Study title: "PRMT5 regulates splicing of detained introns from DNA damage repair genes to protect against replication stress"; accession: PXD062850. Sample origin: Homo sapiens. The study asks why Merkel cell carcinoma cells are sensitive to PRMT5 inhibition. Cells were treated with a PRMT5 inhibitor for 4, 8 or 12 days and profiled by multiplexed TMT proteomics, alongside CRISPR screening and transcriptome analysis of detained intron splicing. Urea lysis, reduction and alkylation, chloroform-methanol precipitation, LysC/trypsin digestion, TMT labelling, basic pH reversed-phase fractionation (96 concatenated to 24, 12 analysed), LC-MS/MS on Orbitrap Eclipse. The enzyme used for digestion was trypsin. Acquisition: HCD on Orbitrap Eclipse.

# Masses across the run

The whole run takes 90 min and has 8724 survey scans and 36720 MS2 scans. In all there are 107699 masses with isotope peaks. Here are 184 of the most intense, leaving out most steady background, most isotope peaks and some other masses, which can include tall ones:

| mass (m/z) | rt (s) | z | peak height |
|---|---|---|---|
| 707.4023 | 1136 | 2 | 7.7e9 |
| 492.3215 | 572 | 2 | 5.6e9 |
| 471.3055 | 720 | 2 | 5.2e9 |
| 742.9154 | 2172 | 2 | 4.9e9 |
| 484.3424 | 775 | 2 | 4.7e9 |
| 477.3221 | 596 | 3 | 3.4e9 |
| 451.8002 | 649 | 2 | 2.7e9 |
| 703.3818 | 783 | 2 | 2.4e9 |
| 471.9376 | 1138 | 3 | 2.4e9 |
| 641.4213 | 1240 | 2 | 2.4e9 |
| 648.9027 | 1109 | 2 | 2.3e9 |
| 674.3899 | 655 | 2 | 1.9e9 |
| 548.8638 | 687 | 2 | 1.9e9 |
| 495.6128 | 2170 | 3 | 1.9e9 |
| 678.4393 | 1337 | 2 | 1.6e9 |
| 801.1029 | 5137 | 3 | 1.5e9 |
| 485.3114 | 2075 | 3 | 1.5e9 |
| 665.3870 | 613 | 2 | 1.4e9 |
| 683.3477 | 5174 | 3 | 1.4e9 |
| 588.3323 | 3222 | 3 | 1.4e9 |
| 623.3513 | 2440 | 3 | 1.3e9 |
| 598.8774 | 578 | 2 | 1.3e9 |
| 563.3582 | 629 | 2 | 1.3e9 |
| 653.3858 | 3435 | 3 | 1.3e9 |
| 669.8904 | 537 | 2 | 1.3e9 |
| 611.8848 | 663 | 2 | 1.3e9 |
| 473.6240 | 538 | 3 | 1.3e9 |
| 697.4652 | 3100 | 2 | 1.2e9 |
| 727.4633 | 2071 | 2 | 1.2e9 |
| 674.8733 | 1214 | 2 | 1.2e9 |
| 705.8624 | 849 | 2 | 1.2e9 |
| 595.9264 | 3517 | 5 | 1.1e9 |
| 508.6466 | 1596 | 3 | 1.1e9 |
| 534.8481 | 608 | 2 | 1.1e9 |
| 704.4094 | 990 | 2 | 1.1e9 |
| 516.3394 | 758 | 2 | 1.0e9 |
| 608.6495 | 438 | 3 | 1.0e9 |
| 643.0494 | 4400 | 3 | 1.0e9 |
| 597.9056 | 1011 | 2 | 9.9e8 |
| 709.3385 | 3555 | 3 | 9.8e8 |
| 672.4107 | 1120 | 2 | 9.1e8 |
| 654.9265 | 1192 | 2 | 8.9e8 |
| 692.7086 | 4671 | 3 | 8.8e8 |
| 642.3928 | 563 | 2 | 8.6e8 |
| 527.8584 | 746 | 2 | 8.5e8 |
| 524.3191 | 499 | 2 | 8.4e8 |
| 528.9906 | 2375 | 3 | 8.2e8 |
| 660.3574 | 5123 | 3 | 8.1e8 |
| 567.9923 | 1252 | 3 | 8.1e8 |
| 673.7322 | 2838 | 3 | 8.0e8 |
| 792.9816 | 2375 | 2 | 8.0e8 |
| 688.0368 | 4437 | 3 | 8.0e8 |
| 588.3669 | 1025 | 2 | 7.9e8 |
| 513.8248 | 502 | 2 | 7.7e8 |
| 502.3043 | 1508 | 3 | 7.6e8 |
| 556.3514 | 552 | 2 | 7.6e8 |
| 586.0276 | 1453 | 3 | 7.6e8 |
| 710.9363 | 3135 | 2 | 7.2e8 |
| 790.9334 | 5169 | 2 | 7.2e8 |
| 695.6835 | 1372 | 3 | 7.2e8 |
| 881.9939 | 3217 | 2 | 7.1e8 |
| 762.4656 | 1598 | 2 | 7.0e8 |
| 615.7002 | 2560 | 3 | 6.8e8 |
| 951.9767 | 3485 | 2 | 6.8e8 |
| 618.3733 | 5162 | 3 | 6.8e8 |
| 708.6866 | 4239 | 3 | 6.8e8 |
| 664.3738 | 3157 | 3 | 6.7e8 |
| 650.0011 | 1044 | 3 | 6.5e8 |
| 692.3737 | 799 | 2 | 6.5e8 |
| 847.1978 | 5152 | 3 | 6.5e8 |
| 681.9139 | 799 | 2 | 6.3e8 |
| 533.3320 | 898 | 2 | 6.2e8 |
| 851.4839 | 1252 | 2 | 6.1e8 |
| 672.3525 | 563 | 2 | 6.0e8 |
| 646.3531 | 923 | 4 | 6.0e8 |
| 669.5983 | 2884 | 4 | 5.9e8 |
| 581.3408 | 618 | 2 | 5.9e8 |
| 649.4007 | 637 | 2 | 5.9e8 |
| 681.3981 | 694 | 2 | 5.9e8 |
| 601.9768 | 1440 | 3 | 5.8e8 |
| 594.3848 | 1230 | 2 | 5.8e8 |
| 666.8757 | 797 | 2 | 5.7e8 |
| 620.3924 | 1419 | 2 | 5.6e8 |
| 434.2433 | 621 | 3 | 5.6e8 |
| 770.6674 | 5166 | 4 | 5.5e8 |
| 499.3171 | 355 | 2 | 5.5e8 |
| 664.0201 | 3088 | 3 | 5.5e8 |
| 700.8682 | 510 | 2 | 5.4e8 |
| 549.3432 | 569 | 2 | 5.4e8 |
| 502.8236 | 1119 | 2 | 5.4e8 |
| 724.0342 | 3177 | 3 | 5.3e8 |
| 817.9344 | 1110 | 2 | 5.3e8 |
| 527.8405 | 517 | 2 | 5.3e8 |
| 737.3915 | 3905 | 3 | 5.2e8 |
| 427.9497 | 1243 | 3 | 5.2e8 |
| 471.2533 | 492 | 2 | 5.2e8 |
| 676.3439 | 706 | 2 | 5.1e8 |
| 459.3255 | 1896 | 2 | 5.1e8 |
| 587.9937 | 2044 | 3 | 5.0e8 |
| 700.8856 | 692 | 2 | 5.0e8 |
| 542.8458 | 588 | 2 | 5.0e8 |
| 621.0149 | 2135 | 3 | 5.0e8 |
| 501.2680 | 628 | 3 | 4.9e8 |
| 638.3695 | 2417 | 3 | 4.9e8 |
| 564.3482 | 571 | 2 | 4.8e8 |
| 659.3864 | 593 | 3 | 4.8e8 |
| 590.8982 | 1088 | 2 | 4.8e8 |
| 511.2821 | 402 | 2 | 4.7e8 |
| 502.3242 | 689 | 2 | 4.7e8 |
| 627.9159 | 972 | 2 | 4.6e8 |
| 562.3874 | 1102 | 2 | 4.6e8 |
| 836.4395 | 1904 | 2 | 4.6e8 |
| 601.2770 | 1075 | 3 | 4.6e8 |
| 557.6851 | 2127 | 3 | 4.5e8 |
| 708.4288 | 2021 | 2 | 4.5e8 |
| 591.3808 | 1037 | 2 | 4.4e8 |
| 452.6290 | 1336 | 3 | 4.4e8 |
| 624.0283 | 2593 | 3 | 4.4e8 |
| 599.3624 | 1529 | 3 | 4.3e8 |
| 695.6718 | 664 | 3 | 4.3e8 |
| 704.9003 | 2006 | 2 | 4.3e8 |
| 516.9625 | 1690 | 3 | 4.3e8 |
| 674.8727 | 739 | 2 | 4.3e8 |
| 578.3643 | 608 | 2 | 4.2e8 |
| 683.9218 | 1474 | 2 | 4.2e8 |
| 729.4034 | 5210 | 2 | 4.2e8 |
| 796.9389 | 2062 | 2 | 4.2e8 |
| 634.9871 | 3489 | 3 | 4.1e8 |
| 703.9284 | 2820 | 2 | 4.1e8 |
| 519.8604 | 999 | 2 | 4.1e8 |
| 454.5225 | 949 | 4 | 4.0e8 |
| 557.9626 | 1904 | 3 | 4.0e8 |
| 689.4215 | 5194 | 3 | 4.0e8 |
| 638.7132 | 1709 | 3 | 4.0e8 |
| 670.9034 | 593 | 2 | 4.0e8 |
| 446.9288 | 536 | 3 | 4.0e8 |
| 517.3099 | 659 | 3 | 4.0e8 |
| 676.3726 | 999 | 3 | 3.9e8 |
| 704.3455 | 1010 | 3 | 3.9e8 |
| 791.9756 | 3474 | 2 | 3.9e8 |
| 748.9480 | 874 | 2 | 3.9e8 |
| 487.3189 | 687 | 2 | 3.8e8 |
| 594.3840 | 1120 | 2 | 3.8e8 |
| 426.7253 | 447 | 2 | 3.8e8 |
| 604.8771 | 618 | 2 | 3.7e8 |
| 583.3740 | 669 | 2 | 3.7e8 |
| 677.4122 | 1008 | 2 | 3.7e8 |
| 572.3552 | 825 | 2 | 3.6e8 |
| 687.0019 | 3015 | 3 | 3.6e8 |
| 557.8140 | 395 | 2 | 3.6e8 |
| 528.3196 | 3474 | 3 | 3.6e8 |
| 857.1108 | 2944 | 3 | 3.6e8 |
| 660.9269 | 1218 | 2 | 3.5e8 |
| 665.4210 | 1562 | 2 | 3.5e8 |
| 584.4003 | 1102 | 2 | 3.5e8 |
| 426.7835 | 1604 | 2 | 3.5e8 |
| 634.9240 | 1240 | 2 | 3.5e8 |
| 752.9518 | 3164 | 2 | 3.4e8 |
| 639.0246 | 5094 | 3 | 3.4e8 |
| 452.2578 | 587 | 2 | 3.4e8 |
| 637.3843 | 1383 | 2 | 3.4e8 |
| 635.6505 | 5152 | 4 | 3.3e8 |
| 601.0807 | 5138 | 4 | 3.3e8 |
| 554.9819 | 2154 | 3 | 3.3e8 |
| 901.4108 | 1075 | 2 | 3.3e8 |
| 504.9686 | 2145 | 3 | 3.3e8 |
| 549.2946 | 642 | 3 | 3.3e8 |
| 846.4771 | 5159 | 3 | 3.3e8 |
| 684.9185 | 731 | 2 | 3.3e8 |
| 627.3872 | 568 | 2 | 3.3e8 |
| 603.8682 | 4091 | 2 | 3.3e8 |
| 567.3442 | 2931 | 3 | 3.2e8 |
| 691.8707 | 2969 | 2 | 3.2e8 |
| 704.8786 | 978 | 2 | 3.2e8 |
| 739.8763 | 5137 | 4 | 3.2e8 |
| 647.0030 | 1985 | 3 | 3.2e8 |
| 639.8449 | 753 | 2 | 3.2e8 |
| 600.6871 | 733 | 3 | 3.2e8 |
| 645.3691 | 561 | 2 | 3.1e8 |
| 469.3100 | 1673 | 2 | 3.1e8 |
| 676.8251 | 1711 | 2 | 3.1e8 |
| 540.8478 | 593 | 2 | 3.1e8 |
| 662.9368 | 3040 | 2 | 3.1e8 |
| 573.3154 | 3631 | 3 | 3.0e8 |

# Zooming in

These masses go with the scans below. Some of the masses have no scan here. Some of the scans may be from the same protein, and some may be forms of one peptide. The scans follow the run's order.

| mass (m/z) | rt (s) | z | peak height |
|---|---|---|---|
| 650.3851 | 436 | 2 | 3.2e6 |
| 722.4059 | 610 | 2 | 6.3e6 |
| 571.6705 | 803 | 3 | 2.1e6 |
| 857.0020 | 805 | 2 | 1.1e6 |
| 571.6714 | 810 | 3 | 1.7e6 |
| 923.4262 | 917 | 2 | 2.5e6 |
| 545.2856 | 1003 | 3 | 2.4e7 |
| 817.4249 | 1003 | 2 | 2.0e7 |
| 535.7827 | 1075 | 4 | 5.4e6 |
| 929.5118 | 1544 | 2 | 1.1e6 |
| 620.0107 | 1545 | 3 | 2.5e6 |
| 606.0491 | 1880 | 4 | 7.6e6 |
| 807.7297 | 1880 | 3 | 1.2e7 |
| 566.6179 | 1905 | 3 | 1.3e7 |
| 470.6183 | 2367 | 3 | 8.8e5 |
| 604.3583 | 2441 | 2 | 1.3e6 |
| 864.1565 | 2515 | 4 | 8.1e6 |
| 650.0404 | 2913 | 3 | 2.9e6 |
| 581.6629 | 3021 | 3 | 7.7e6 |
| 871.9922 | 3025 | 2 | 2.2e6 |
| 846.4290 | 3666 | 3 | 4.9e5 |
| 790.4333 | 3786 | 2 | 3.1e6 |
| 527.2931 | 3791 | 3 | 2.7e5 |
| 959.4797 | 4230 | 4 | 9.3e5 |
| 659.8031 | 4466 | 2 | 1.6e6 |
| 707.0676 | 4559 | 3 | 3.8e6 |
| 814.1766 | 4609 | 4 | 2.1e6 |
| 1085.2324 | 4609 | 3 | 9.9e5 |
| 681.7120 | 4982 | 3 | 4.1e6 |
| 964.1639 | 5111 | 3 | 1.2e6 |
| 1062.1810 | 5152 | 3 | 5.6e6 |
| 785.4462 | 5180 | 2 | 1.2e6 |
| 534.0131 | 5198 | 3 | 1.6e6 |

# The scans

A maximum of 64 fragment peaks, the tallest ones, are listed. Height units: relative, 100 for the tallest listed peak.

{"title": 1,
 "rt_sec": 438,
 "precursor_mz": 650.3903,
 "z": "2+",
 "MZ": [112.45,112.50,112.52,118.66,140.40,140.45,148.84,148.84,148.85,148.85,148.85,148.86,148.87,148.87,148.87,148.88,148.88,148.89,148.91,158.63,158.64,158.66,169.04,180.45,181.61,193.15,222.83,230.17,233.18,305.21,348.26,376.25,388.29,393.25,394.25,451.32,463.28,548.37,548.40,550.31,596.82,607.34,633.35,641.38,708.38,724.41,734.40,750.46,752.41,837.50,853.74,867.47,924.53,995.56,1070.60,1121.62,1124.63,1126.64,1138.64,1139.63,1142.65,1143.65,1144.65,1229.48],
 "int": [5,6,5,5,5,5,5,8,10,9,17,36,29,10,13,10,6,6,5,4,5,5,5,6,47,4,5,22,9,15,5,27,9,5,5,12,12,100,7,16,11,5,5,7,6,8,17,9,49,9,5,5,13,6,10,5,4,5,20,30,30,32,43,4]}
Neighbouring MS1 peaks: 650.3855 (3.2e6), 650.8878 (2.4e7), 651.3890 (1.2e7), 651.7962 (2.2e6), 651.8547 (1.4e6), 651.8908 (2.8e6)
Peak labels: 451.32 y1 +K(+304.21), 548.37 y2 +P, 750.46 y4 +TT, 837.50 y5 +S, 924.53 y6 +S, 376.25 b1 +(+304.21)-A, 463.28 b2 +S, 550.31 b3 +S, 752.41 b5 +TT, 633.35 b4-H2O, 734.40 b5-H2O, 348.26 a1, 724.41 a5, 641.38 parent-H2O^2+, 305.21 intact tag
Peptide: (+304.21)-ASSTTPK(+304.21)
Chance of being right: 98%
Other possibilities: nothing close
Protein: THO complex subunit 2 (THOC2, Q8NI27)

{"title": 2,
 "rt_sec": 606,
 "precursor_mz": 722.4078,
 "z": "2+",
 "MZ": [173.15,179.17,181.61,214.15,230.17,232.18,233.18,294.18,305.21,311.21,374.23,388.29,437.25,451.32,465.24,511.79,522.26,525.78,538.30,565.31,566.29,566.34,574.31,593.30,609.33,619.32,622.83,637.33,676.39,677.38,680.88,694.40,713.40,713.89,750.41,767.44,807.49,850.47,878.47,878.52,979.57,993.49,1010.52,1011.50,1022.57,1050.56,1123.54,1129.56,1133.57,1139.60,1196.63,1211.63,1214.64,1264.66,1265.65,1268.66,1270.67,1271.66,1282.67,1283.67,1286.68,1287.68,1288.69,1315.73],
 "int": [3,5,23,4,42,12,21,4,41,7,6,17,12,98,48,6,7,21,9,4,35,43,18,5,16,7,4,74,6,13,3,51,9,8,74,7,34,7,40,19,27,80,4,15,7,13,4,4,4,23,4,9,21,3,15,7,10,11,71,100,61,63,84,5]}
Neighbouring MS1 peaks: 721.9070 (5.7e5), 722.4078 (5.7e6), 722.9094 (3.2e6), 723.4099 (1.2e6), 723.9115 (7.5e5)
Peak labels: 451.32 y1 +K(+304.21), 566.34 y2 +D, 694.40 y3 +Q, 807.49 y4 +L, 878.52 y5 +A, 979.57 y6 +T, 465.24 b1 +(+304.21)-C(+57.02), 566.29 b2 +T, 637.33 b3 +A, 750.41 b4 +L, 878.47 b5 +Q, 993.49 b6 +D, 676.39 y3-H2O, 677.38 y3-NH3, 619.32 b3-H2O, 437.25 a1, 538.30 a2, 609.33 a3, 850.47 a5, 713.40 parent-H2O^2+, 713.89 parent-NH3^2+, 305.21 intact tag
Peptide: (+304.21)-C(+57.02)TALQDK(+304.21)
Chance of being right: 99%
Other possibilities: nothing close
Protein: THO complex subunit 2 (THOC2, Q8NI27)

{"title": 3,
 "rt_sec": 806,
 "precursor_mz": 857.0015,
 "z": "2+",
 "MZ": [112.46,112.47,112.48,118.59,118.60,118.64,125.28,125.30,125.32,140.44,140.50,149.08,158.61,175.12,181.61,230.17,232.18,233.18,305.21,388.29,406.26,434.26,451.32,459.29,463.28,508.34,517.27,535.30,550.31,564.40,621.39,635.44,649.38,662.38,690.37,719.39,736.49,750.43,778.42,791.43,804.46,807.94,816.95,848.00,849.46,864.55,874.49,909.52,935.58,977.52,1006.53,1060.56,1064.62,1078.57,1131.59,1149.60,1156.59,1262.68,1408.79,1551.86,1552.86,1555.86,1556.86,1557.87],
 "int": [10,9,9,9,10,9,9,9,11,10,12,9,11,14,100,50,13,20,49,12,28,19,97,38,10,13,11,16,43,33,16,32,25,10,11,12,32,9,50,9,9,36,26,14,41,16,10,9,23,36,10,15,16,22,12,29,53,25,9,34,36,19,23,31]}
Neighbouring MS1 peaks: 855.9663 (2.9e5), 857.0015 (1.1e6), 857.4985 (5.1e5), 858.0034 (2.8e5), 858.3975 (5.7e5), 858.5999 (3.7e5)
Peak labels: 451.32 y1 +K(+304.21), 564.40 y2 +L, 635.44 y3 +A, 736.49 y4 +T, 864.55 y5 +Q, 935.58 y6 +A, 1064.62 y7 +E, 406.26 b1 +(+304.21)-T, 463.28 b2 +G, 550.31 b3 +S, 649.38 b4 +V, 778.42 b5 +E, 849.46 b6 +A, 977.52 b7 +Q, 1078.57 b8 +T, 1149.60 b9 +A, 1262.68 b10 +L, 459.29 y6-H2O^2+, 1060.56 b8-H2O, 1131.59 b9-H2O, 621.39 a4, 750.43 a5, 848.00 parent-H2O^2+, 305.21 intact tag
Peptide: (+304.21)-TGSVEAQTALK(+304.21)
Chance of being right: 99%
Other possibilities: nothing close
Protein: Synaptotagmin-13 (SYT13, Q7L8C5)

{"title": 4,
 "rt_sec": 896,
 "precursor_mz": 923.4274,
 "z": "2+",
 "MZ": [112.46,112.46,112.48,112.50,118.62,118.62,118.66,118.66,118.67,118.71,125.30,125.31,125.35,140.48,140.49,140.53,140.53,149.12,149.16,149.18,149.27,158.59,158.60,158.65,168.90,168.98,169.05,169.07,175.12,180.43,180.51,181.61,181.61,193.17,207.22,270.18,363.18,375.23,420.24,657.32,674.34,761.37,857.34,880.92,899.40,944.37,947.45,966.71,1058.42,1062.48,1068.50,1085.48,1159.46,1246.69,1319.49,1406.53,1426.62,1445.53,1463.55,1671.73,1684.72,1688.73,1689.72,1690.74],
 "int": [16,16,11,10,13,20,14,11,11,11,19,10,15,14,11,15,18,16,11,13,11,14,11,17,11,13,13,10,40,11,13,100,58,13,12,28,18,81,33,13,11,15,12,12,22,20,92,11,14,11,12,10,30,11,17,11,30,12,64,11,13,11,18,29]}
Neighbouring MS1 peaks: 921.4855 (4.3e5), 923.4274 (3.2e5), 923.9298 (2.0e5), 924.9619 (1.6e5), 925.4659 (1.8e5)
Peak labels: 175.12 y1 +R, 375.23 y3 +TV, 674.34 y6 +PSD, 761.37 y7 +S, 947.45 y8 +W, 1062.48 y9 +D, 1426.62 y12 +YSN, 420.24 b1 +(+304.21)-D, 899.40 b5, 1085.48 b6 +W, 1671.73 b12, 657.32 y6-NH3
Peptide: (+304.21)-DYSNDWSPSDTVR
Chance of being right: 99%
Other possibilities: nothing close
Protein: Spermatogenesis-defective protein 39 homolog (VIPAS39, Q9H9C1)

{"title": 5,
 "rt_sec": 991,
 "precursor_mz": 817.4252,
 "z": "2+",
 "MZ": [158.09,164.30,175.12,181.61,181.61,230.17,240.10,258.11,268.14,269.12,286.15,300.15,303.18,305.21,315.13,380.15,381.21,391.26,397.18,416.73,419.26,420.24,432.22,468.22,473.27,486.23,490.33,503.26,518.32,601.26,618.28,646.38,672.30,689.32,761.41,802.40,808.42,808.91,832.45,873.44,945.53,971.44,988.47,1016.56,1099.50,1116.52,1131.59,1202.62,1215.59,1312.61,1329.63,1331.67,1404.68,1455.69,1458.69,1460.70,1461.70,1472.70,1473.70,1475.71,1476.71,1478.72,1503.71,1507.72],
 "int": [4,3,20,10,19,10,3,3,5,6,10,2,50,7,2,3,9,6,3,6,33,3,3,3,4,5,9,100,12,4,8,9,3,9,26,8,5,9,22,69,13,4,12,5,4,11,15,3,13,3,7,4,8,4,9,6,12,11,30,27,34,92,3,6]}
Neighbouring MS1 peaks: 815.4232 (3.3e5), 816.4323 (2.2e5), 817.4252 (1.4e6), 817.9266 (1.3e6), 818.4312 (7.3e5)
Peak labels: 175.12 y1 +R, 303.18 y2 +Q, 432.22 y3 +E, 503.26 y4 +A, 618.28 y5 +D, 689.32 y6 +A, 802.40 y7 +I, 873.44 y8 +A, 988.47 y9 +D, 1116.52 y10 +Q, 1215.59 y11 +V, 419.26 b1 +(+304.21)-N, 518.32 b2 +V, 646.38 b3 +Q, 761.41 b4 +D, 832.45 b5 +A, 945.53 b6 +I, 1016.56 b7 +A, 1131.59 b8 +D, 1202.62 b9 +A, 1331.67 b10 +E, 158.09 y1-NH3, 286.15 y2-NH3, 486.23 y4-NH3, 601.26 y5-NH3, 672.30 y6-NH3, 971.44 y9-NH3, 1099.50 y10-NH3, 391.26 a1, 490.33 a2, 808.42 parent-H2O^2+, 808.91 parent-NH3^2+, 240.10 EQ-H2O internal, 258.11 EQ internal, 300.15 DAI internal, 315.13 QDA internal, 305.21 intact tag
Peptide: (+304.21)-NVQDAIADAEQR
Chance of being right: 99%
Other possibilities: nothing close
Protein: Keratin, type II cytoskeletal 2 epidermal (KRT2, P35908) (or a close relative), a common contaminant

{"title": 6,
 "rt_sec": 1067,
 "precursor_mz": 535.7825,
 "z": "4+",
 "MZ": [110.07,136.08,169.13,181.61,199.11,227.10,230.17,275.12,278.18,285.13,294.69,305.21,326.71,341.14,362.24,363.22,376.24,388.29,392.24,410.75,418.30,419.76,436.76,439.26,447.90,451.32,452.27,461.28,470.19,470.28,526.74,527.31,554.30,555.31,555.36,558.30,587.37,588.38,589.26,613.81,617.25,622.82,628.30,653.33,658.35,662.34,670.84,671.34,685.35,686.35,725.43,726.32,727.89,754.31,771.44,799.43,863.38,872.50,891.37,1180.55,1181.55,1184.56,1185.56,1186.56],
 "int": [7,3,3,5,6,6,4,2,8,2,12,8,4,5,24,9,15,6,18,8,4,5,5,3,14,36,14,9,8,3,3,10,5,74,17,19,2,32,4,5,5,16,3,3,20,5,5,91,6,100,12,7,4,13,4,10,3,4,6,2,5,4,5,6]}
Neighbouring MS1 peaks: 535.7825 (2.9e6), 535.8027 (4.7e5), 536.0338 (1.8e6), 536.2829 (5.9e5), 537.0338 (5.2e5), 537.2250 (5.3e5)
Peak labels: 451.32 y1 +K(+304.21), 588.38 y2 +H, 294.69 y2^2+, 725.43 y3 +H, 363.22 y3^2+, 872.50 y4 +F, 436.76 y4^2+, 558.30 y6^2+ +NE, 622.82 y7^2+ +E, 671.34 y8^2+ +P, 447.90 y8^3+, 727.89 y9^2+ +I, 392.24 b1 +(+304.21)-S, 555.31 b2 +Y, 686.35 b3 +M, 799.43 b4 +I, 613.81 y7-H2O^2+, 662.34 y8-H2O^2+, 527.31 a2, 658.35 a3, 771.44 a4, 199.11 PE-CO internal, 227.10 PE internal, 275.12 HH internal, 285.13 FH internal, 341.14 PEN internal, 470.19 PENE internal, 617.25 PENEF internal, 754.31 PENEFH internal, 110.07 Imm-H, 136.08 Imm-Y, 305.21 intact tag
Peptide: (+304.21)-SYMIPENEFHHK(+304.21)
Chance of being right: 99%
Other possibilities: nothing close
Protein: THO complex subunit 2 (THOC2, Q8NI27)

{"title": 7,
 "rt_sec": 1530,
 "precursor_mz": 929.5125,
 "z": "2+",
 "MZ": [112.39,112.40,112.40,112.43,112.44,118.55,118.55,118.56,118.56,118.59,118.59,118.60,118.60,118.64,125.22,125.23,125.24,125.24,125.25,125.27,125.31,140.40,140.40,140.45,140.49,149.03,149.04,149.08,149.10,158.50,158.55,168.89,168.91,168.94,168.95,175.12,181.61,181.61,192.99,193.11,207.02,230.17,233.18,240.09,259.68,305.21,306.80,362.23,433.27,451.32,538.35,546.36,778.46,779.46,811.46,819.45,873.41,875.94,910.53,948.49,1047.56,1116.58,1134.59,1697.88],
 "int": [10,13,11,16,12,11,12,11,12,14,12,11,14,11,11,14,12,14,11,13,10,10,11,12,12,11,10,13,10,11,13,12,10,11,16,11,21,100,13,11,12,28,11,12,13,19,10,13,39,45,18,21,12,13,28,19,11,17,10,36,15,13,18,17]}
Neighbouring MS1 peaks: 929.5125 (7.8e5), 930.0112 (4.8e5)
Peak labels: 451.32 y1 +K(+304.21), 538.35 y2 +S, 811.46 y4 +SW, 910.53 y5 +V, 433.27 b1 +(+304.21)-Q, 546.36 b2 +L, 819.45 b5 +SGE, 948.49 b6 +E, 1047.56 b7 +V, 1134.59 b8 +S, 1116.58 b8-H2O, 305.21 intact tag
Peptide: (+304.21)-QLSGEEVSWSK(+304.21)
Chance of being right: 99%
Other possibilities: nothing close
Protein: E3 ubiquitin-protein ligase HECTD3 (HECTD3, Q5T447)

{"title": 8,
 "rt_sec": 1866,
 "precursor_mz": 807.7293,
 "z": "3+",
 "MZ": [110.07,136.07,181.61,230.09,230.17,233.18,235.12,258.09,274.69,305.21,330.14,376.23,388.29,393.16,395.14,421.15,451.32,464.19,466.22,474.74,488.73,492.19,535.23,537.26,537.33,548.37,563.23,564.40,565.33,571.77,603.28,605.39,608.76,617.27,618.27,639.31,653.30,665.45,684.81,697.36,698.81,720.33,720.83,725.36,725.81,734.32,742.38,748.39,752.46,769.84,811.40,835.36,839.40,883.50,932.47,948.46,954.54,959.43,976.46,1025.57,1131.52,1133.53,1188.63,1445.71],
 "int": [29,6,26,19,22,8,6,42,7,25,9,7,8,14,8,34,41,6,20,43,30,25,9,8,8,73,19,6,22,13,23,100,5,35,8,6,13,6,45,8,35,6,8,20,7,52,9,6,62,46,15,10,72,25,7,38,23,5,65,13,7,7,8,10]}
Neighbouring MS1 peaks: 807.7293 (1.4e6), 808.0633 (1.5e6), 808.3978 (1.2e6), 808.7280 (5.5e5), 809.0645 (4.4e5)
Peak labels: 451.32 y1 +K(+304.21), 548.37 y2 +P, 274.69 y2^2+, 605.39 y3 +G, 752.46 y4 +F, 883.50 y5 +M, 954.54 y6 +A, 1025.57 y7 +A, 1188.63 y8 +Y, 1445.71 y10 +PC(+57.02), 565.33 b2 +(+304.21)-PY, 725.36 b3 +C(+57.02), 839.40 b4 +N, 976.46 b5 +H, 488.73 b5^2+, 537.26 b6^2+ +P, 617.27 b7^2+ +C(+57.02), 698.81 b8^2+ +Y, 734.32 b9^2+ +A, 769.84 b10^2+ +A, 835.36 b11^2+ +M, 959.43 b5-NH3, 608.76 b7-NH3^2+, 725.81 b9-NH3^2+, 537.33 a2, 697.36 a3, 811.40 a4, 948.46 a5, 230.09 PC(+57.02)-CO internal, 235.12 HP internal, 258.09 PC(+57.02) internal, 395.14 C(+57.02)YA internal, 421.15 PC(+57.02)Y internal, 492.19 PC(+57.02)YA internal, 563.23 PC(+57.02)YAA internal, 110.07 Imm-H, 136.07 Imm-Y, 305.21 intact tag
Peptide: (+304.21)-PYC(+57.02)NHPC(+57.02)YAAMFGPK(+304.21)
Chance of being right: 99%
Other possibilities: nothing close
Protein: Cysteine-rich protein 1 (CRIP1, P50238)

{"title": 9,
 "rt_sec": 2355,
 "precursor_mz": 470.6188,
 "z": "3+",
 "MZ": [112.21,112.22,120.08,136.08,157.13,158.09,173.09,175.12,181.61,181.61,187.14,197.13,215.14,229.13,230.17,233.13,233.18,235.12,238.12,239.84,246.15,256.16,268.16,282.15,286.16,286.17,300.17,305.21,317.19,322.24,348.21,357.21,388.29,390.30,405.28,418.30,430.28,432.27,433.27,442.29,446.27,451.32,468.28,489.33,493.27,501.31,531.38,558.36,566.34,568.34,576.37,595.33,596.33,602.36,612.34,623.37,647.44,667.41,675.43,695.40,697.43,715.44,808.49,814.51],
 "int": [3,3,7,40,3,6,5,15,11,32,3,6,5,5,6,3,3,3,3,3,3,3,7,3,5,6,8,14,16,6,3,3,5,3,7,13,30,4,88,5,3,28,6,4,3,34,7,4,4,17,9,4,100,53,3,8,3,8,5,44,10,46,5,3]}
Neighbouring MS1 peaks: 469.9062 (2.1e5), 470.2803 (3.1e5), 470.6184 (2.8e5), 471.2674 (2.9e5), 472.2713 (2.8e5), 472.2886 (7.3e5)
Peak labels: 175.12 y1 +R, 246.15 y2 +A, 317.19 y3 +A, 430.28 y4 +L, 501.31 y5 +A, 602.36 y6 +T, 715.44 y7 +L, 814.51 y8 +V, 433.27 b1 +(+304.21)-Q, 596.33 b2 +Y, 695.40 b3 +V, 808.49 b4 +L, 158.09 y1-NH3, 229.13 y2-NH3, 300.17 y3-NH3, 697.43 y7-H2O, 405.28 a1, 568.34 a2, 667.41 a3, 173.09 TA internal, 187.14 LT-CO internal, 197.13 LT-H2O internal, 215.14 LT internal, 256.16 ALA internal, 268.16 LTA-H2O internal, 286.17 LTA internal, 357.21 TALA internal, 136.08 Imm-Y, 305.21 intact tag
Peptide: (+304.21)-QYVLTALAAR
Chance of being right: 99%
Other possibilities: nothing close
Protein: Spermatogenesis-defective protein 39 homolog (VIPAS39, Q9H9C1)

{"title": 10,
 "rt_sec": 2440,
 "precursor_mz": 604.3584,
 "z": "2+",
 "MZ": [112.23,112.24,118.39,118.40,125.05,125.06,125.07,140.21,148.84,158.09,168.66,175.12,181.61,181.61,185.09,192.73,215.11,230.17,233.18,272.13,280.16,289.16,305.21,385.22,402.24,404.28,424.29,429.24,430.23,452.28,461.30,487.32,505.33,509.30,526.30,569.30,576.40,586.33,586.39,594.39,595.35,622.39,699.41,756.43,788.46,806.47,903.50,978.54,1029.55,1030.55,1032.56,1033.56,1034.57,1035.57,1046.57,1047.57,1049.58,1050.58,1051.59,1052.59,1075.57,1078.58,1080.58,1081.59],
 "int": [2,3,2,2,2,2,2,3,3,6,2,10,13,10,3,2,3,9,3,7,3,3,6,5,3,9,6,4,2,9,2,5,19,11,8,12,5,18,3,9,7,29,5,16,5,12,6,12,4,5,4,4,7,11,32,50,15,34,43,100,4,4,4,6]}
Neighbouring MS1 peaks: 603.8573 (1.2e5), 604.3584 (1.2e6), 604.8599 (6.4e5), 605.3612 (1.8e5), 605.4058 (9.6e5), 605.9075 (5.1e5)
Peak labels: 175.12 y1 +R, 289.16 y3 +GG, 402.24 y4 +L, 586.33 y6 +PS, 699.41 y7 +L, 756.43 y8 +G, 452.28 b1 +(+304.21)-F, 509.30 b2 +G, 622.39 b3 +L, 806.47 b5 +PS, 158.09 y1-NH3, 215.11 y2-NH3, 272.13 y3-NH3, 385.22 y4-NH3, 569.30 y6-NH3, 788.46 b5-H2O, 424.29 a1, 594.39 a3, 595.35 parent-H2O^2+, 305.21 intact tag
Peptide: (+304.21)-FGLPSLGGR
Chance of being right: 99%
Other possibilities: nothing close
Protein: Signal-induced proliferation-associated protein 1 (SIPA1, Q96FS4)

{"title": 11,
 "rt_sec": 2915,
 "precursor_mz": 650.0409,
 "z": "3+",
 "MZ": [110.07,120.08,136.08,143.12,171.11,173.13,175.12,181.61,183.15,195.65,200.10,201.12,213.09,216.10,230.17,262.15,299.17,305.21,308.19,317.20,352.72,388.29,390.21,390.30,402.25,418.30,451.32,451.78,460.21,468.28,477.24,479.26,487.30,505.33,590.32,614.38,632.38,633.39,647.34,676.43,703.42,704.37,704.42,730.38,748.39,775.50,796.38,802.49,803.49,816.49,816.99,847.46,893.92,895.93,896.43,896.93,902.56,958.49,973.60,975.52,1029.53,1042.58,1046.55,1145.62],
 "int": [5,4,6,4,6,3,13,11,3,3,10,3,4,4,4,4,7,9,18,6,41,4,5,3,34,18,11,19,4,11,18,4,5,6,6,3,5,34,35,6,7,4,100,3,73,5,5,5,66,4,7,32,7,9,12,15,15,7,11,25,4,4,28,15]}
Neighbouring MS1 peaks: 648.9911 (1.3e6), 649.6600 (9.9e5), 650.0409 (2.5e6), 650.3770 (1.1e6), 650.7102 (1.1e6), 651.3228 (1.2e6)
Peak labels: 175.12 y1 +R, 262.15 y2 +S, 390.21 y3 +Q, 477.24 y4 +S, 590.32 y5 +I, 647.34 y6 +G, 748.39 y7 +T, 847.46 y8 +V, 975.52 y9 +Q, 1046.55 y10 +A, 1145.62 y11 +V, 418.30 b1 +(+304.21)-I, 505.33 b2 +S, 633.39 b3 +Q, 704.42 b4 +A, 803.49 b5 +V, 902.56 b6 +V, 973.60 b7 +A, 460.21 y4-NH3, 730.38 y7-H2O, 958.49 y9-NH3, 479.26 y9-H2O^2+, 1029.53 y10-NH3, 390.30 a1, 676.43 a4, 775.50 a5, 143.12 AV-CO internal, 171.11 AV internal, 173.13 VT-CO internal, 200.10 QA internal, 201.12 VT internal, 216.10 SQ internal, 299.17 QAV internal, 305.21 intact tag
Peptide: (+304.21)-ISQAVVAQVTGISQSR
Chance of being right: 99%
Other possibilities: nothing close
Protein: Homeobox-containing protein 1 (HMBOX1, Q6NT76)

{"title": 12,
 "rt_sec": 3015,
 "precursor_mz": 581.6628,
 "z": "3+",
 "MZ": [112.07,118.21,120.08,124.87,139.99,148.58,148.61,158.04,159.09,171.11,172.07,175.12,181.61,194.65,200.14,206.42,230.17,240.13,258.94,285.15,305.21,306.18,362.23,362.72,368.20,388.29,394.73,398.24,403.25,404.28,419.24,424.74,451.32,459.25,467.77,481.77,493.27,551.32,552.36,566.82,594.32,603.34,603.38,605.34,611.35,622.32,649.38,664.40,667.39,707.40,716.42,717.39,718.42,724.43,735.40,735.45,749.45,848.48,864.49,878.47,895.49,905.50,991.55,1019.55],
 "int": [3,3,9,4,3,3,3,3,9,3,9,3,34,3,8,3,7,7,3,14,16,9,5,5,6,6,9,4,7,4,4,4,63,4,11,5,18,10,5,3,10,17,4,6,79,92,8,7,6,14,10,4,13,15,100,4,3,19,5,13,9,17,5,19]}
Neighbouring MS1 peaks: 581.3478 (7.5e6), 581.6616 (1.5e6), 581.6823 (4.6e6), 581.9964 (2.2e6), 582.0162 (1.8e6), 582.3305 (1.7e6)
Peak labels: 451.32 y1 +K(+304.21), 611.35 y2 +C(+57.02), 306.18 y2^2+, 724.43 y3 +L, 362.72 y3^2+, 895.49 y5 +GN, 362.23 b1 +(+304.21)-G, 493.27 b2 +M, 622.32 b3 +E, 735.40 b4 +I, 848.48 b5 +L, 905.50 b6 +G, 1019.55 b7 +N, 707.40 y3-NH3, 878.47 y5-NH3, 991.55 y6-NH3, 717.39 b4-H2O, 594.32 a3, 171.11 LG internal, 172.07 GN internal, 285.15 LGN internal, 398.24 ILGN internal, 305.21 intact tag
Peptide: (+304.21)-GMEILGNLC(+57.02)K(+304.21)
Chance of being right: 99%
Other possibilities: nothing close
Protein: AT-rich interactive domain-containing protein 2 (ARID2, Q68CP9)

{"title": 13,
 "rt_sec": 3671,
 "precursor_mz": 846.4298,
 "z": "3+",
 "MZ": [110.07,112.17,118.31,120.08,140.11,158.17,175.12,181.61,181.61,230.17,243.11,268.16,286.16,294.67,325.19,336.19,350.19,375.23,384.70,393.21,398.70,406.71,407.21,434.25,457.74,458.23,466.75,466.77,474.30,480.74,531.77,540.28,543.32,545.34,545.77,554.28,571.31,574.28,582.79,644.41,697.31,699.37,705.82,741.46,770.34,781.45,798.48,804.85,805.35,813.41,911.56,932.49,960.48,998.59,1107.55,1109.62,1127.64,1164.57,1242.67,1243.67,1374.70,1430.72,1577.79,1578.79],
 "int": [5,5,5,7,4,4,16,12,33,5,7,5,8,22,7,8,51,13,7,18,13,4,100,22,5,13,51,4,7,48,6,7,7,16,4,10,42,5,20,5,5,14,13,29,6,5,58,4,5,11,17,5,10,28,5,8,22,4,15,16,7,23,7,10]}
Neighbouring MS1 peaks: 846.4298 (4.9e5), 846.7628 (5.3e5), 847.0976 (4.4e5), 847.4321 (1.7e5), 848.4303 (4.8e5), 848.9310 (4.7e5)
Peak labels: 175.12 y1 +R, 375.23 y3 +SL, 474.30 y4 +V, 545.34 y5 +A, 644.41 y6 +V, 741.46 y7 +P, 798.48 y8 +G, 911.56 y9 +L, 998.59 y10 +S, 1127.64 y11 +E, 1242.67 y12 +D, 1430.72 y14 +GM, 1577.79 y15 +F, 434.25 b1 +(+304.21)-E, 571.31 b2 +H, 286.16 b2^2+, 699.37 b3 +Q, 350.19 b3^2+, 813.41 b4 +N, 407.21 b4^2+, 960.48 b5 +F, 480.74 b5^2+, 1107.55 b6 +F, 554.28 b6^2+, 1164.57 b7 +G, 582.79 b7^2+, 705.82 b9^2+ +MD, 770.34 b10^2+ +E, 781.45 y8-NH3, 1109.62 y11-H2O, 398.70 b4-NH3^2+, 545.77 b6-NH3^2+, 574.28 b7-NH3^2+, 697.31 b9-NH3^2+, 804.85 b11-H2O^2+, 543.32 a2, 932.49 a5, 243.11 QN internal, 268.16 LGP internal, 325.19 GPVA internal, 110.07 Imm-H, 120.08 Imm-F, 805.35 b11-H2O^2+ M+1, 1243.67 y12 M+1, 1578.79 y15 M+1
Peptide: (+304.21)-EHQNFFGMDESLGPVAVSLR
Chance of being right: 99%
Other possibilities: nothing close
Protein: Signal-induced proliferation-associated protein 1 (SIPA1, Q96FS4)

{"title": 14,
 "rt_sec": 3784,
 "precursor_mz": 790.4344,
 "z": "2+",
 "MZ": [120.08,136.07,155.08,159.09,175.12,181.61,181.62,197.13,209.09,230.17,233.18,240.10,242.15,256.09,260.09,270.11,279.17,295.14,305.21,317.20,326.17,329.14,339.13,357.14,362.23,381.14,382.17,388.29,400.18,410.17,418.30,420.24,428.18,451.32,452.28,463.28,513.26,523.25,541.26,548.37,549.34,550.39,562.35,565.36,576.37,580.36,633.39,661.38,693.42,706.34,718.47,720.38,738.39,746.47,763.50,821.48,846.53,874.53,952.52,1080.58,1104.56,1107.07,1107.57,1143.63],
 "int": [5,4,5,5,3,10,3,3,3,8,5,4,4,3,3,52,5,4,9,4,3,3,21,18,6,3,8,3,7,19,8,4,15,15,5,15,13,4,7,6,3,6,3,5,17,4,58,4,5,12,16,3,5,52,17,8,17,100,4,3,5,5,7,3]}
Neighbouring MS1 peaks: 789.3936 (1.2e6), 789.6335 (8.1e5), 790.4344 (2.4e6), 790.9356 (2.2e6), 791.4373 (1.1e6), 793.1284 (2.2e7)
Peak labels: 279.17 y2 +LF, 706.34 y7, 362.23 b1 +(+304.21)-G, 463.28 b2 +T, 576.37 b3 +L, 633.39 b4 +G, 746.47 b5 +L, 874.53 b6 +Q, 1143.63 b9 +PGD, 548.37 a3, 718.47 a5, 846.53 a6, 155.08 PG internal, 242.15 LQ internal, 260.09 GDS internal, 270.11 PGD internal, 357.14 PGDS internal, 428.18 PGDSA internal, 541.26 PGDSAL internal, 120.08 Imm-F, 305.21 intact tag
Peptide: (+304.21)-GTLGLQPGDSALF
Chance of being right: 99%
Other possibilities: nothing close
Protein: UDP-glucose:glycoprotein glucosyltransferase 1 (UGGT1, Q9NYU2)

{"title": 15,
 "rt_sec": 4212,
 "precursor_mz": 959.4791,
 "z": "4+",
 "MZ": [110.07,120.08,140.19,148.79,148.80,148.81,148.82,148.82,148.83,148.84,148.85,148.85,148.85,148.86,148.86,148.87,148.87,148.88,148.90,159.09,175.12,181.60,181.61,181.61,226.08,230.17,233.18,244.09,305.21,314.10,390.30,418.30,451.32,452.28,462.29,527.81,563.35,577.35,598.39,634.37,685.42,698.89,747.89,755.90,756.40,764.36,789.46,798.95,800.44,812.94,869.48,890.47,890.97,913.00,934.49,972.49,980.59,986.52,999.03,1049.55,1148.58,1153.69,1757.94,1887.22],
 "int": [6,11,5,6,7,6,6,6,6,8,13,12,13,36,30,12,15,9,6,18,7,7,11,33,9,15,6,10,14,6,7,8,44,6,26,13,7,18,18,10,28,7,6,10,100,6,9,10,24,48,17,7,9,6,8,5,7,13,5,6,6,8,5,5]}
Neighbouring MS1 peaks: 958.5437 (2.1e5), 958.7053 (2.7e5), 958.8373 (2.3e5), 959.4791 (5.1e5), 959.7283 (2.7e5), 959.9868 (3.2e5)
Peak labels: 451.32 y1 +K(+304.21), 598.39 y2 +F, 685.42 y3 +S, 800.44 y4 +D, 986.52 y5 +W, 462.29 b3^2+ +(+304.21)-K(+304.21)AD, 527.81 b4^2+ +M, 1153.69 b5 +V, 577.35 b5^2+, 634.37 b6^2+ +N, 698.89 b7^2+ +E, 756.40 b8^2+ +D, 812.94 b9^2+ +L, 869.48 b10^2+ +L, 913.00 b11^2+ +S, 999.03 b13^2+ +DG, 1049.55 b14^2+ +T, 747.89 b8-NH3^2+, 1148.58 b16-H2O^2+, 226.08 NE-H2O internal, 244.09 NE internal, 120.08 Imm-F, 159.09 Imm-W, 305.21 intact tag
Peptide: (+304.21)-K(+304.21)ADMVNEDLLSDGTSENESGFWDSFK(+304.21) selected as M+1
Chance of being right: 98%
Other possibilities: nothing close
Protein: UDP-glucose:glycoprotein glucosyltransferase 1 (UGGT1, Q9NYU2)

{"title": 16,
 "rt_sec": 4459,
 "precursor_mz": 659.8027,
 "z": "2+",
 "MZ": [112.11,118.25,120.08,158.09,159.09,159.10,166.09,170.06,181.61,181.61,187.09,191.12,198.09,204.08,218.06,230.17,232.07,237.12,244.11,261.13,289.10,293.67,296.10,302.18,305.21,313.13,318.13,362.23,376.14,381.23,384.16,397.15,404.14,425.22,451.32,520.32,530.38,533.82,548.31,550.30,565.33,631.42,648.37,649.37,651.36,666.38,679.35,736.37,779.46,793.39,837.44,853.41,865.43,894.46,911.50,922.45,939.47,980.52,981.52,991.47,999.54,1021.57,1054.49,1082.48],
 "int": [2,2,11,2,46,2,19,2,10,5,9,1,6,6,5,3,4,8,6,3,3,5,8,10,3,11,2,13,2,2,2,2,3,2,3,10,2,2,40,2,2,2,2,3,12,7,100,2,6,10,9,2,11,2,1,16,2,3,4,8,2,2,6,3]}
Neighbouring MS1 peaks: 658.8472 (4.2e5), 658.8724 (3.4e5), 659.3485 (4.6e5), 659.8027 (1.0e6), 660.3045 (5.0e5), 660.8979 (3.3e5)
Peak labels: none
Peptide: no reliable match

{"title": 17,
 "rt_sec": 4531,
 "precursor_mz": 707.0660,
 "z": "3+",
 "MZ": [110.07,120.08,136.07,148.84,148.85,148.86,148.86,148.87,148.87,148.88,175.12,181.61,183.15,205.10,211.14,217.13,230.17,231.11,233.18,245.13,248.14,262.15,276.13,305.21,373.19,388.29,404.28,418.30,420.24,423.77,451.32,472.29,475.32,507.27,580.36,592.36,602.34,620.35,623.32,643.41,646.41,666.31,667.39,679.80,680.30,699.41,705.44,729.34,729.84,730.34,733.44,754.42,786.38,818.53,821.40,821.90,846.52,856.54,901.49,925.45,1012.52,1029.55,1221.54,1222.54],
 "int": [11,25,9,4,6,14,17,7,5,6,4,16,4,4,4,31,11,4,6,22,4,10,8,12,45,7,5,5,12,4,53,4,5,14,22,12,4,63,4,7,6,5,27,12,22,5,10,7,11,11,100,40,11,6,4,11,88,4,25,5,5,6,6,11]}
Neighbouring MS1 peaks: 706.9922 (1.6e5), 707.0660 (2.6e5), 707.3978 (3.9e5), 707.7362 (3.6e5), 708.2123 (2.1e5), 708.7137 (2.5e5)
Peak labels: 451.32 y1 +K(+304.21), 580.36 y2 +E, 667.39 y3 +S, 754.42 y4 +S, 901.49 y5 +F, 1029.55 y6 +Q, 420.24 b1 +(+304.21)-D, 507.27 b2 +S, 620.35 b3 +L, 733.44 b4 +I, 846.52 b5 +L, 1012.52 y6-NH3, 602.34 b3-H2O, 592.36 a3, 705.44 a4, 818.53 a5, 183.15 LP-CO internal, 211.14 LP internal, 217.13 PF-CO internal, 245.13 PF internal, 248.14 FQ-CO internal, 276.13 FQ internal, 373.19 PFQ internal, 120.08 Imm-F, 305.21 intact tag
Peptide: (+304.21)-DSLILPFQFSSEK(+304.21)
Chance of being right: 99%
Other possibilities: nothing close
Protein: Elongator complex protein 5 (ELP5, Q8TE02)

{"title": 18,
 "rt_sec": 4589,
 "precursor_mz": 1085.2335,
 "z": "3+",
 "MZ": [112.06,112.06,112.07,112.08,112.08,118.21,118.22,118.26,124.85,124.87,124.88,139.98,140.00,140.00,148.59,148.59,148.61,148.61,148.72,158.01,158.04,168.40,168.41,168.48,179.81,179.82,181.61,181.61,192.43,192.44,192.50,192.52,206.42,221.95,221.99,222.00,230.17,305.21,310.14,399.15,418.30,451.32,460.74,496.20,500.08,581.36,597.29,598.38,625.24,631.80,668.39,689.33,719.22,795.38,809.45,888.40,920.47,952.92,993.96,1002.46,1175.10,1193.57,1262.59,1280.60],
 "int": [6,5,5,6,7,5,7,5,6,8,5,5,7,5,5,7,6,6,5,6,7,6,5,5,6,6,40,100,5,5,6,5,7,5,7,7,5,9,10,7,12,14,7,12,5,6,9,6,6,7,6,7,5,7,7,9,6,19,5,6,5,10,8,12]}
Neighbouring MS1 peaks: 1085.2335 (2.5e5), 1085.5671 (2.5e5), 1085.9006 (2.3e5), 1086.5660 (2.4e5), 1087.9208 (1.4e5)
Peak labels: 451.32 y1 +K(+304.21), 598.38 y2 +F, 418.30 b1 +(+304.21)-I, 581.36 b2 +Y, 668.39 b3 +S, 920.47 b5 +HD, 460.74 b5^2+, 1193.57 b8 +GTD, 597.29 b8^2+, 1280.60 b9 +S, 689.33 b10^2+ +P, 795.38 b12^2+ +PD, 888.40 b14^2+ +AD, 952.92 b15^2+ +E, 1002.46 b16^2+ +V, 809.45 y4-NH3, 1262.59 b9-H2O, 631.80 b9-H2O^2+, 310.14 PPD internal, 399.15 PDAD internal, 496.20 PPDAD internal, 625.24 PPDADE internal, 305.21 intact tag
Peptide: (+304.21)-IYSHDGTDSPPDADEVVIVLNNFK(+304.21)
Chance of being right: 99%
Other possibilities: nothing close
Protein: UDP-glucose:glycoprotein glucosyltransferase 1 (UGGT1, Q9NYU2)

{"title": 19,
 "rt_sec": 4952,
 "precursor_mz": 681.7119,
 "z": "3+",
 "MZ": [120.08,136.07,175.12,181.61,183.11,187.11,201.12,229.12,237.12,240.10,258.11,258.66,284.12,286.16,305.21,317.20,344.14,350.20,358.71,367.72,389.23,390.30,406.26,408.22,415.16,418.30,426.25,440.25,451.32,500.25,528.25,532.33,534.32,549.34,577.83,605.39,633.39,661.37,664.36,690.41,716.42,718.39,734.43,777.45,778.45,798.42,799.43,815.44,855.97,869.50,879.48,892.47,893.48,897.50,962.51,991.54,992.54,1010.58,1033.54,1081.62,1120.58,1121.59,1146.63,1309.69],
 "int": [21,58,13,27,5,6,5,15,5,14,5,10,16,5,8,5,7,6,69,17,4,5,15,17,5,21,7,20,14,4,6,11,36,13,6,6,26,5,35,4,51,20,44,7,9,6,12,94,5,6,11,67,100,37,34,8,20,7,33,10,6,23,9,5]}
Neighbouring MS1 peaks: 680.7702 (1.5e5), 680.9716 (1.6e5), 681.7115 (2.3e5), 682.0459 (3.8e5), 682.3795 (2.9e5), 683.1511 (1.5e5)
Peak labels: 175.12 y1 +R, 532.33 y4 +MLL, 661.37 y5 +E, 718.39 y6 +G, 815.44 y7 +P, 408.22 y7^2+, 962.51 y8 +F, 1033.54 y9 +A, 1146.63 y10 +L, 1309.69 y11 +Y, 406.26 b1 +(+304.21)-T, 534.32 b2 +Q, 633.39 b3 +V, 734.43 b4 +T, 897.50 b5 +Y, 1010.58 b6 +L, 1081.62 b7 +A, 798.42 y7-NH3, 716.42 b4-H2O, 879.48 b5-H2O, 605.39 a3, 869.50 a5, 183.11 VT-H2O internal, 201.12 VT internal, 284.12 PGE internal, 415.16 PGEM internal, 528.25 PGEML internal, 120.08 Imm-F, 136.07 Imm-Y, 305.21 intact tag
Peptide: (+304.21)-TQVTYLAFPGEMLLR
Chance of being right: 99%
Other possibilities: nothing close
Protein: Neutral amino acid transporter A (SLC1A4, P43007)

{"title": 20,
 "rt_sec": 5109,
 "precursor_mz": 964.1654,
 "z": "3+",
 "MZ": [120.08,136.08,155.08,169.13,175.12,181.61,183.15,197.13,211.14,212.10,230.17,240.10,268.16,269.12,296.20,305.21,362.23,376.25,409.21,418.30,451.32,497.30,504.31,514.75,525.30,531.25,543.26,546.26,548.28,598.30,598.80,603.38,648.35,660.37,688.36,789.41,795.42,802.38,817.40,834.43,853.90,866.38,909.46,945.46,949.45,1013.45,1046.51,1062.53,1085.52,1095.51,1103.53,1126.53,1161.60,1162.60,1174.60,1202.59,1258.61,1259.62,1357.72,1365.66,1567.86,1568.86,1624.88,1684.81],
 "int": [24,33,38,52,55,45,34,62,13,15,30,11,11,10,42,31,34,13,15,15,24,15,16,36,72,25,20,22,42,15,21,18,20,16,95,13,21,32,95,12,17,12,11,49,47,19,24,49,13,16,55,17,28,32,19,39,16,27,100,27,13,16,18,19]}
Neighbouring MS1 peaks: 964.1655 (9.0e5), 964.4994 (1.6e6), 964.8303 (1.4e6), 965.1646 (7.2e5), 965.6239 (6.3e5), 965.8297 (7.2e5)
Peak labels: 175.12 y1 +R, 548.28 y4 +PFE, 866.38 y7 +NGM(+15.99), 1013.45 y8 +F, 1126.53 y9 +L, 362.23 b1 +(+304.21)-G, 525.30 b2 +Y, 688.36 b3 +Y, 817.40 b4 +E, 945.46 b5 +Q, 1046.51 b6 +T, 1103.53 b7 +G, 1202.59 b8 +V, 1259.62 b9 +G, 531.25 y4-NH3, 802.38 y7-CH4SO, 949.45 y8-CH4SO, 1062.53 y9-CH4SO, 1161.60 y10-CH4SO, 1357.72 y12-CH4SO, 1567.86 y14-CH4SO, 1624.88 y15-CH4SO, 1085.52 b7-H2O, 497.30 a2, 660.37 a3, 789.41 a4, 1174.60 a8, 155.08 GP internal, 169.13 PV-CO internal, 183.15 PL-CO internal, 197.13 PV internal, 211.14 PL internal, 268.16 GPL internal, 296.20 PVV internal, 120.08 Imm-F, 136.08 Imm-Y, 305.21 intact tag, 1162.60 y10-CH4SO M+1, 1568.86 y14-CH4SO M+1
Peptide: (+304.21)-GYYEQTGVGPLPVVLFNGM(+15.99)PFER
Chance of being right: 99%
Other possibilities: nothing close
Protein: UDP-glucose:glycoprotein glucosyltransferase 1 (UGGT1, Q9NYU2)

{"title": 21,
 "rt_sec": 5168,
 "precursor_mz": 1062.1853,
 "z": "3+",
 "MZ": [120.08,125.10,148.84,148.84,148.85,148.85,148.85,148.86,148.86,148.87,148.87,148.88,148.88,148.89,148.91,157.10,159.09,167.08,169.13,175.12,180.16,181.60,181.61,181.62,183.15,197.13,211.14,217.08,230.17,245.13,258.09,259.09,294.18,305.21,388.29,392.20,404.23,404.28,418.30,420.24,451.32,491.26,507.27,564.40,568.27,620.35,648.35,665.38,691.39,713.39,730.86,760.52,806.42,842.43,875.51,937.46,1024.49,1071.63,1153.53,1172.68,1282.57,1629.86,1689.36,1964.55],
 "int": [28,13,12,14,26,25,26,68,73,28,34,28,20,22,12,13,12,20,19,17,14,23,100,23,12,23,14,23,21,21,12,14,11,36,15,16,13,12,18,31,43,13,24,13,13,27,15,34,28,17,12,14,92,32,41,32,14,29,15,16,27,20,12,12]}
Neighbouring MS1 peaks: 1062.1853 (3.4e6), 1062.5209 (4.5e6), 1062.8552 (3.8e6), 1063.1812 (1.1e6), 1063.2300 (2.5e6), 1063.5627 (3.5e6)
Peak labels: 175.12 y1 +R, 665.38 y5, 875.51 y7 +PL, 1071.63 y9 +PV, 1172.68 y10 +T, 1629.86 y15, 420.24 b1 +(+304.21)-D, 507.27 b2 +S, 620.35 b3 +L, 691.39 b4 +A, 806.42 b5 +D, 937.46 b6 +M, 1024.49 b7 +S, 1153.53 b8 +E, 1282.57 b9 +E, 404.23 y3-NH3, 648.35 y5-NH3, 294.18 PVP internal, 392.20 PFF internal, 491.26 PFFV internal, 120.08 Imm-F, 305.21 intact tag
Peptide: (+304.21)-DSLADMSEELC(+57.02)PSSADTPVPLPFFVR
Chance of being right: 99%
Other possibilities: nothing close
Protein: E3 ubiquitin-protein ligase HECTD3 (HECTD3, Q5T447)

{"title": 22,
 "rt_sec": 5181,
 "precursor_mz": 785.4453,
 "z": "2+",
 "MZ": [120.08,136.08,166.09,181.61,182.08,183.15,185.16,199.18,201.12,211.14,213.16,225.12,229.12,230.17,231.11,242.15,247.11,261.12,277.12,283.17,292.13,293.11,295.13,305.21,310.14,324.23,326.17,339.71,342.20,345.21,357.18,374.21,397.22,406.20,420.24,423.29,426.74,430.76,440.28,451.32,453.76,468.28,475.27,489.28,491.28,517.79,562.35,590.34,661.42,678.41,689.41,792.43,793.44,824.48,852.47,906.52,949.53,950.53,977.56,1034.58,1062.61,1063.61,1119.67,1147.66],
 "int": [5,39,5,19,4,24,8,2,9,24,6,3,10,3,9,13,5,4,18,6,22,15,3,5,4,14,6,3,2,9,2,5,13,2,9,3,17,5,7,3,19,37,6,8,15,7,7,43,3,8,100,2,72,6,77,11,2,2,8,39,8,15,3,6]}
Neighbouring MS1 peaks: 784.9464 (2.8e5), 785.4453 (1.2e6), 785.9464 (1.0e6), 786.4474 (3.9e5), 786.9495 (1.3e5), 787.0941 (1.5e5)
Peak labels: 182.08 y1 +Y, 310.14 y2 +Q, 468.28 b1 +(+304.21)-Y, 678.41 b3 +PI, 793.44 b4 +D, 906.52 b5 +L, 977.56 b6 +A, 1034.58 b7 +G, 1147.66 b8 +L, 292.13 y2-H2O, 293.11 y2-NH3, 406.20 y3-NH3, 440.28 a1, 1119.67 a8, 242.15 LAG internal, 326.17 PID internal, 342.20 IDL internal, 357.18 DLAG internal, 136.08 Imm-Y, 305.21 intact tag
Peptide: (+304.21)-YPIDLAGLLQY
Chance of being right: 99%
Other possibilities: nothing close
Protein: THO complex subunit 2 (THOC2, Q8NI27)

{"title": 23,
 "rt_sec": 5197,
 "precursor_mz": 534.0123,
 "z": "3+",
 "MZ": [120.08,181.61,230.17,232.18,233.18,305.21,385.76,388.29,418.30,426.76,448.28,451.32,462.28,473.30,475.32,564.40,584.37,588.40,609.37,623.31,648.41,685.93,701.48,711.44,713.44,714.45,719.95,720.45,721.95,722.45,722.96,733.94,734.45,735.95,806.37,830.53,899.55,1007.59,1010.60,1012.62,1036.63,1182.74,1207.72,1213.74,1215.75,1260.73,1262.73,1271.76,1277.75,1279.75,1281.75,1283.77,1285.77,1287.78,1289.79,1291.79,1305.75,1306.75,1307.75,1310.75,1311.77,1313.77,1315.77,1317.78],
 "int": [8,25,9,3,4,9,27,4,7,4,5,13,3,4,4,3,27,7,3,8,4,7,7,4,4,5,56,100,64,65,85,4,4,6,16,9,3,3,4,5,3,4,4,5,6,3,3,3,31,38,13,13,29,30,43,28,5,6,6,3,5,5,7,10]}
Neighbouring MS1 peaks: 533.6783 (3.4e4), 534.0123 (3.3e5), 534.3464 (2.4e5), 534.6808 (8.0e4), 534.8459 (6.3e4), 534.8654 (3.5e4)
Peak labels: none
Peptide: unknown

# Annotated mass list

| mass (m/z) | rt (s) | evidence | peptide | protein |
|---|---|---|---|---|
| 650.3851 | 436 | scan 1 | (+304.21)-ASSTTPK(+304.21) | THOC2 |
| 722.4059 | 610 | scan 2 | (+304.21)-C(+57.02)TALQDK(+304.21) | THOC2 |
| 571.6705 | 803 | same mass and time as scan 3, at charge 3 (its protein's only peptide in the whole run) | (+304.21)-TGSVEAQTALK(+304.21) | SYT13 (rests on one peptide) |
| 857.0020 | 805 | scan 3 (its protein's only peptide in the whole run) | (+304.21)-TGSVEAQTALK(+304.21) | SYT13 (rests on one peptide) |
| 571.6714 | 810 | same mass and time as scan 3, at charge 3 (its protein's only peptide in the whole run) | (+304.21)-TGSVEAQTALK(+304.21) | SYT13 (rests on one peptide) |
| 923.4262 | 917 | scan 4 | (+304.21)-DYSNDWSPSDTVR | VIPAS39 |
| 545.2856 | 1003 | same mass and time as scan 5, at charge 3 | (+304.21)-NVQDAIADAEQR | KRT2 (or a close relative), a contaminant |
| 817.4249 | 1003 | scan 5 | (+304.21)-NVQDAIADAEQR | KRT2 (or a close relative), a contaminant |
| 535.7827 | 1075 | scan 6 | (+304.21)-SYMIPENEFHHK(+304.21) | THOC2 |
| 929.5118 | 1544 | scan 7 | (+304.21)-QLSGEEVSWSK(+304.21) | HECTD3 |
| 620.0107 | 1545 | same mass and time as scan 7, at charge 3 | (+304.21)-QLSGEEVSWSK(+304.21) | HECTD3 |
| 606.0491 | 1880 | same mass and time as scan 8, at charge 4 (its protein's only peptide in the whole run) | (+304.21)-PYC(+57.02)NHPC(+57.02)YAAMFGPK(+304.21) | CRIP1 (rests on one peptide) |
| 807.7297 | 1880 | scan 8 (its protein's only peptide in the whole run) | (+304.21)-PYC(+57.02)NHPC(+57.02)YAAMFGPK(+304.21) | CRIP1 (rests on one peptide) |
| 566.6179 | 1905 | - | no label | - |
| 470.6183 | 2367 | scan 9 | (+304.21)-QYVLTALAAR | VIPAS39 |
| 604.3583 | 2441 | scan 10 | (+304.21)-FGLPSLGGR | SIPA1 |
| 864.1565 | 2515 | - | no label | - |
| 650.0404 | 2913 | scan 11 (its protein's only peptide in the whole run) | (+304.21)-ISQAVVAQVTGISQSR | HMBOX1 (rests on one peptide) |
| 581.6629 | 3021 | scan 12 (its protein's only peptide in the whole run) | (+304.21)-GMEILGNLC(+57.02)K(+304.21) | ARID2 (rests on one peptide) |
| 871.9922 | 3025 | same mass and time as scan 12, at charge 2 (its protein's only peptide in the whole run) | (+304.21)-GMEILGNLC(+57.02)K(+304.21) | ARID2 (rests on one peptide) |
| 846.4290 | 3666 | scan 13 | (+304.21)-EHQNFFGMDESLGPVAVSLR | SIPA1 |
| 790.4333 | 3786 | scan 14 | (+304.21)-GTLGLQPGDSALF | UGGT1 |
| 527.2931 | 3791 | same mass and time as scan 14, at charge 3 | (+304.21)-GTLGLQPGDSALF | UGGT1 |
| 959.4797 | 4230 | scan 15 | (+304.21)-K(+304.21)ADMVNEDLLSDGTSENESGFWDSFK(+304.21) selected as M+1 | UGGT1 |
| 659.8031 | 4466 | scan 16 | no label | - |
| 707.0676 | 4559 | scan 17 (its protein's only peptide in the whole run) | (+304.21)-DSLILPFQFSSEK(+304.21) | ELP5 (rests on one peptide) |
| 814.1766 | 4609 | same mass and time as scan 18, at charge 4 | (+304.21)-IYSHDGTDSPPDADEVVIVLNNFK(+304.21) | UGGT1 |
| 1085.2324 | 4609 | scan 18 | (+304.21)-IYSHDGTDSPPDADEVVIVLNNFK(+304.21) | UGGT1 |
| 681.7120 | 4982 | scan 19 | (+304.21)-TQVTYLAFPGEMLLR | SLC1A4 |
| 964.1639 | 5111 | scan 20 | (+304.21)-GYYEQTGVGPLPVVLFNGM(+15.99)PFER | UGGT1 |
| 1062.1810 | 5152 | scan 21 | (+304.21)-DSLADMSEELC(+57.02)PSSADTPVPLPFFVR | HECTD3 |
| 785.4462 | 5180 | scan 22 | (+304.21)-YPIDLAGLLQY | THOC2 |
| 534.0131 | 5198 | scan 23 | no label | - |

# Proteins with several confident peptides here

- Scans 1, 2, 6 and 22: 4 peptides of THO complex subunit 2 (THOC2, Q8NI27). These scans cover residues 653-663, 931-937, 1178-1189 and 1244-1250 of its 1593 residues.
- Scans 4 and 9: 2 peptides of Spermatogenesis-defective protein 39 homolog (VIPAS39, Q9H9C1). These scans cover residues 150-162 and 368-377 of its 493 residues.
- Scans 7 and 21: 2 peptides of E3 ubiquitin-protein ligase HECTD3 (HECTD3, Q5T447). These scans cover residues 546-571 and 626-636 of its 861 residues.
- Scans 10 and 13: 2 peptides of Signal-induced proliferation-associated protein 1 (SIPA1, Q96FS4). These scans cover residues 227-246 and 555-563 of its 1042 residues.
- Scans 14, 15, 18 and 20: 4 peptides of UDP-glucose:glycoprotein glucosyltransferase 1 (UGGT1, Q9NYU2). These scans cover residues 382-394, 621-643, 1178-1201 and 1212-1237 of its 1555 residues.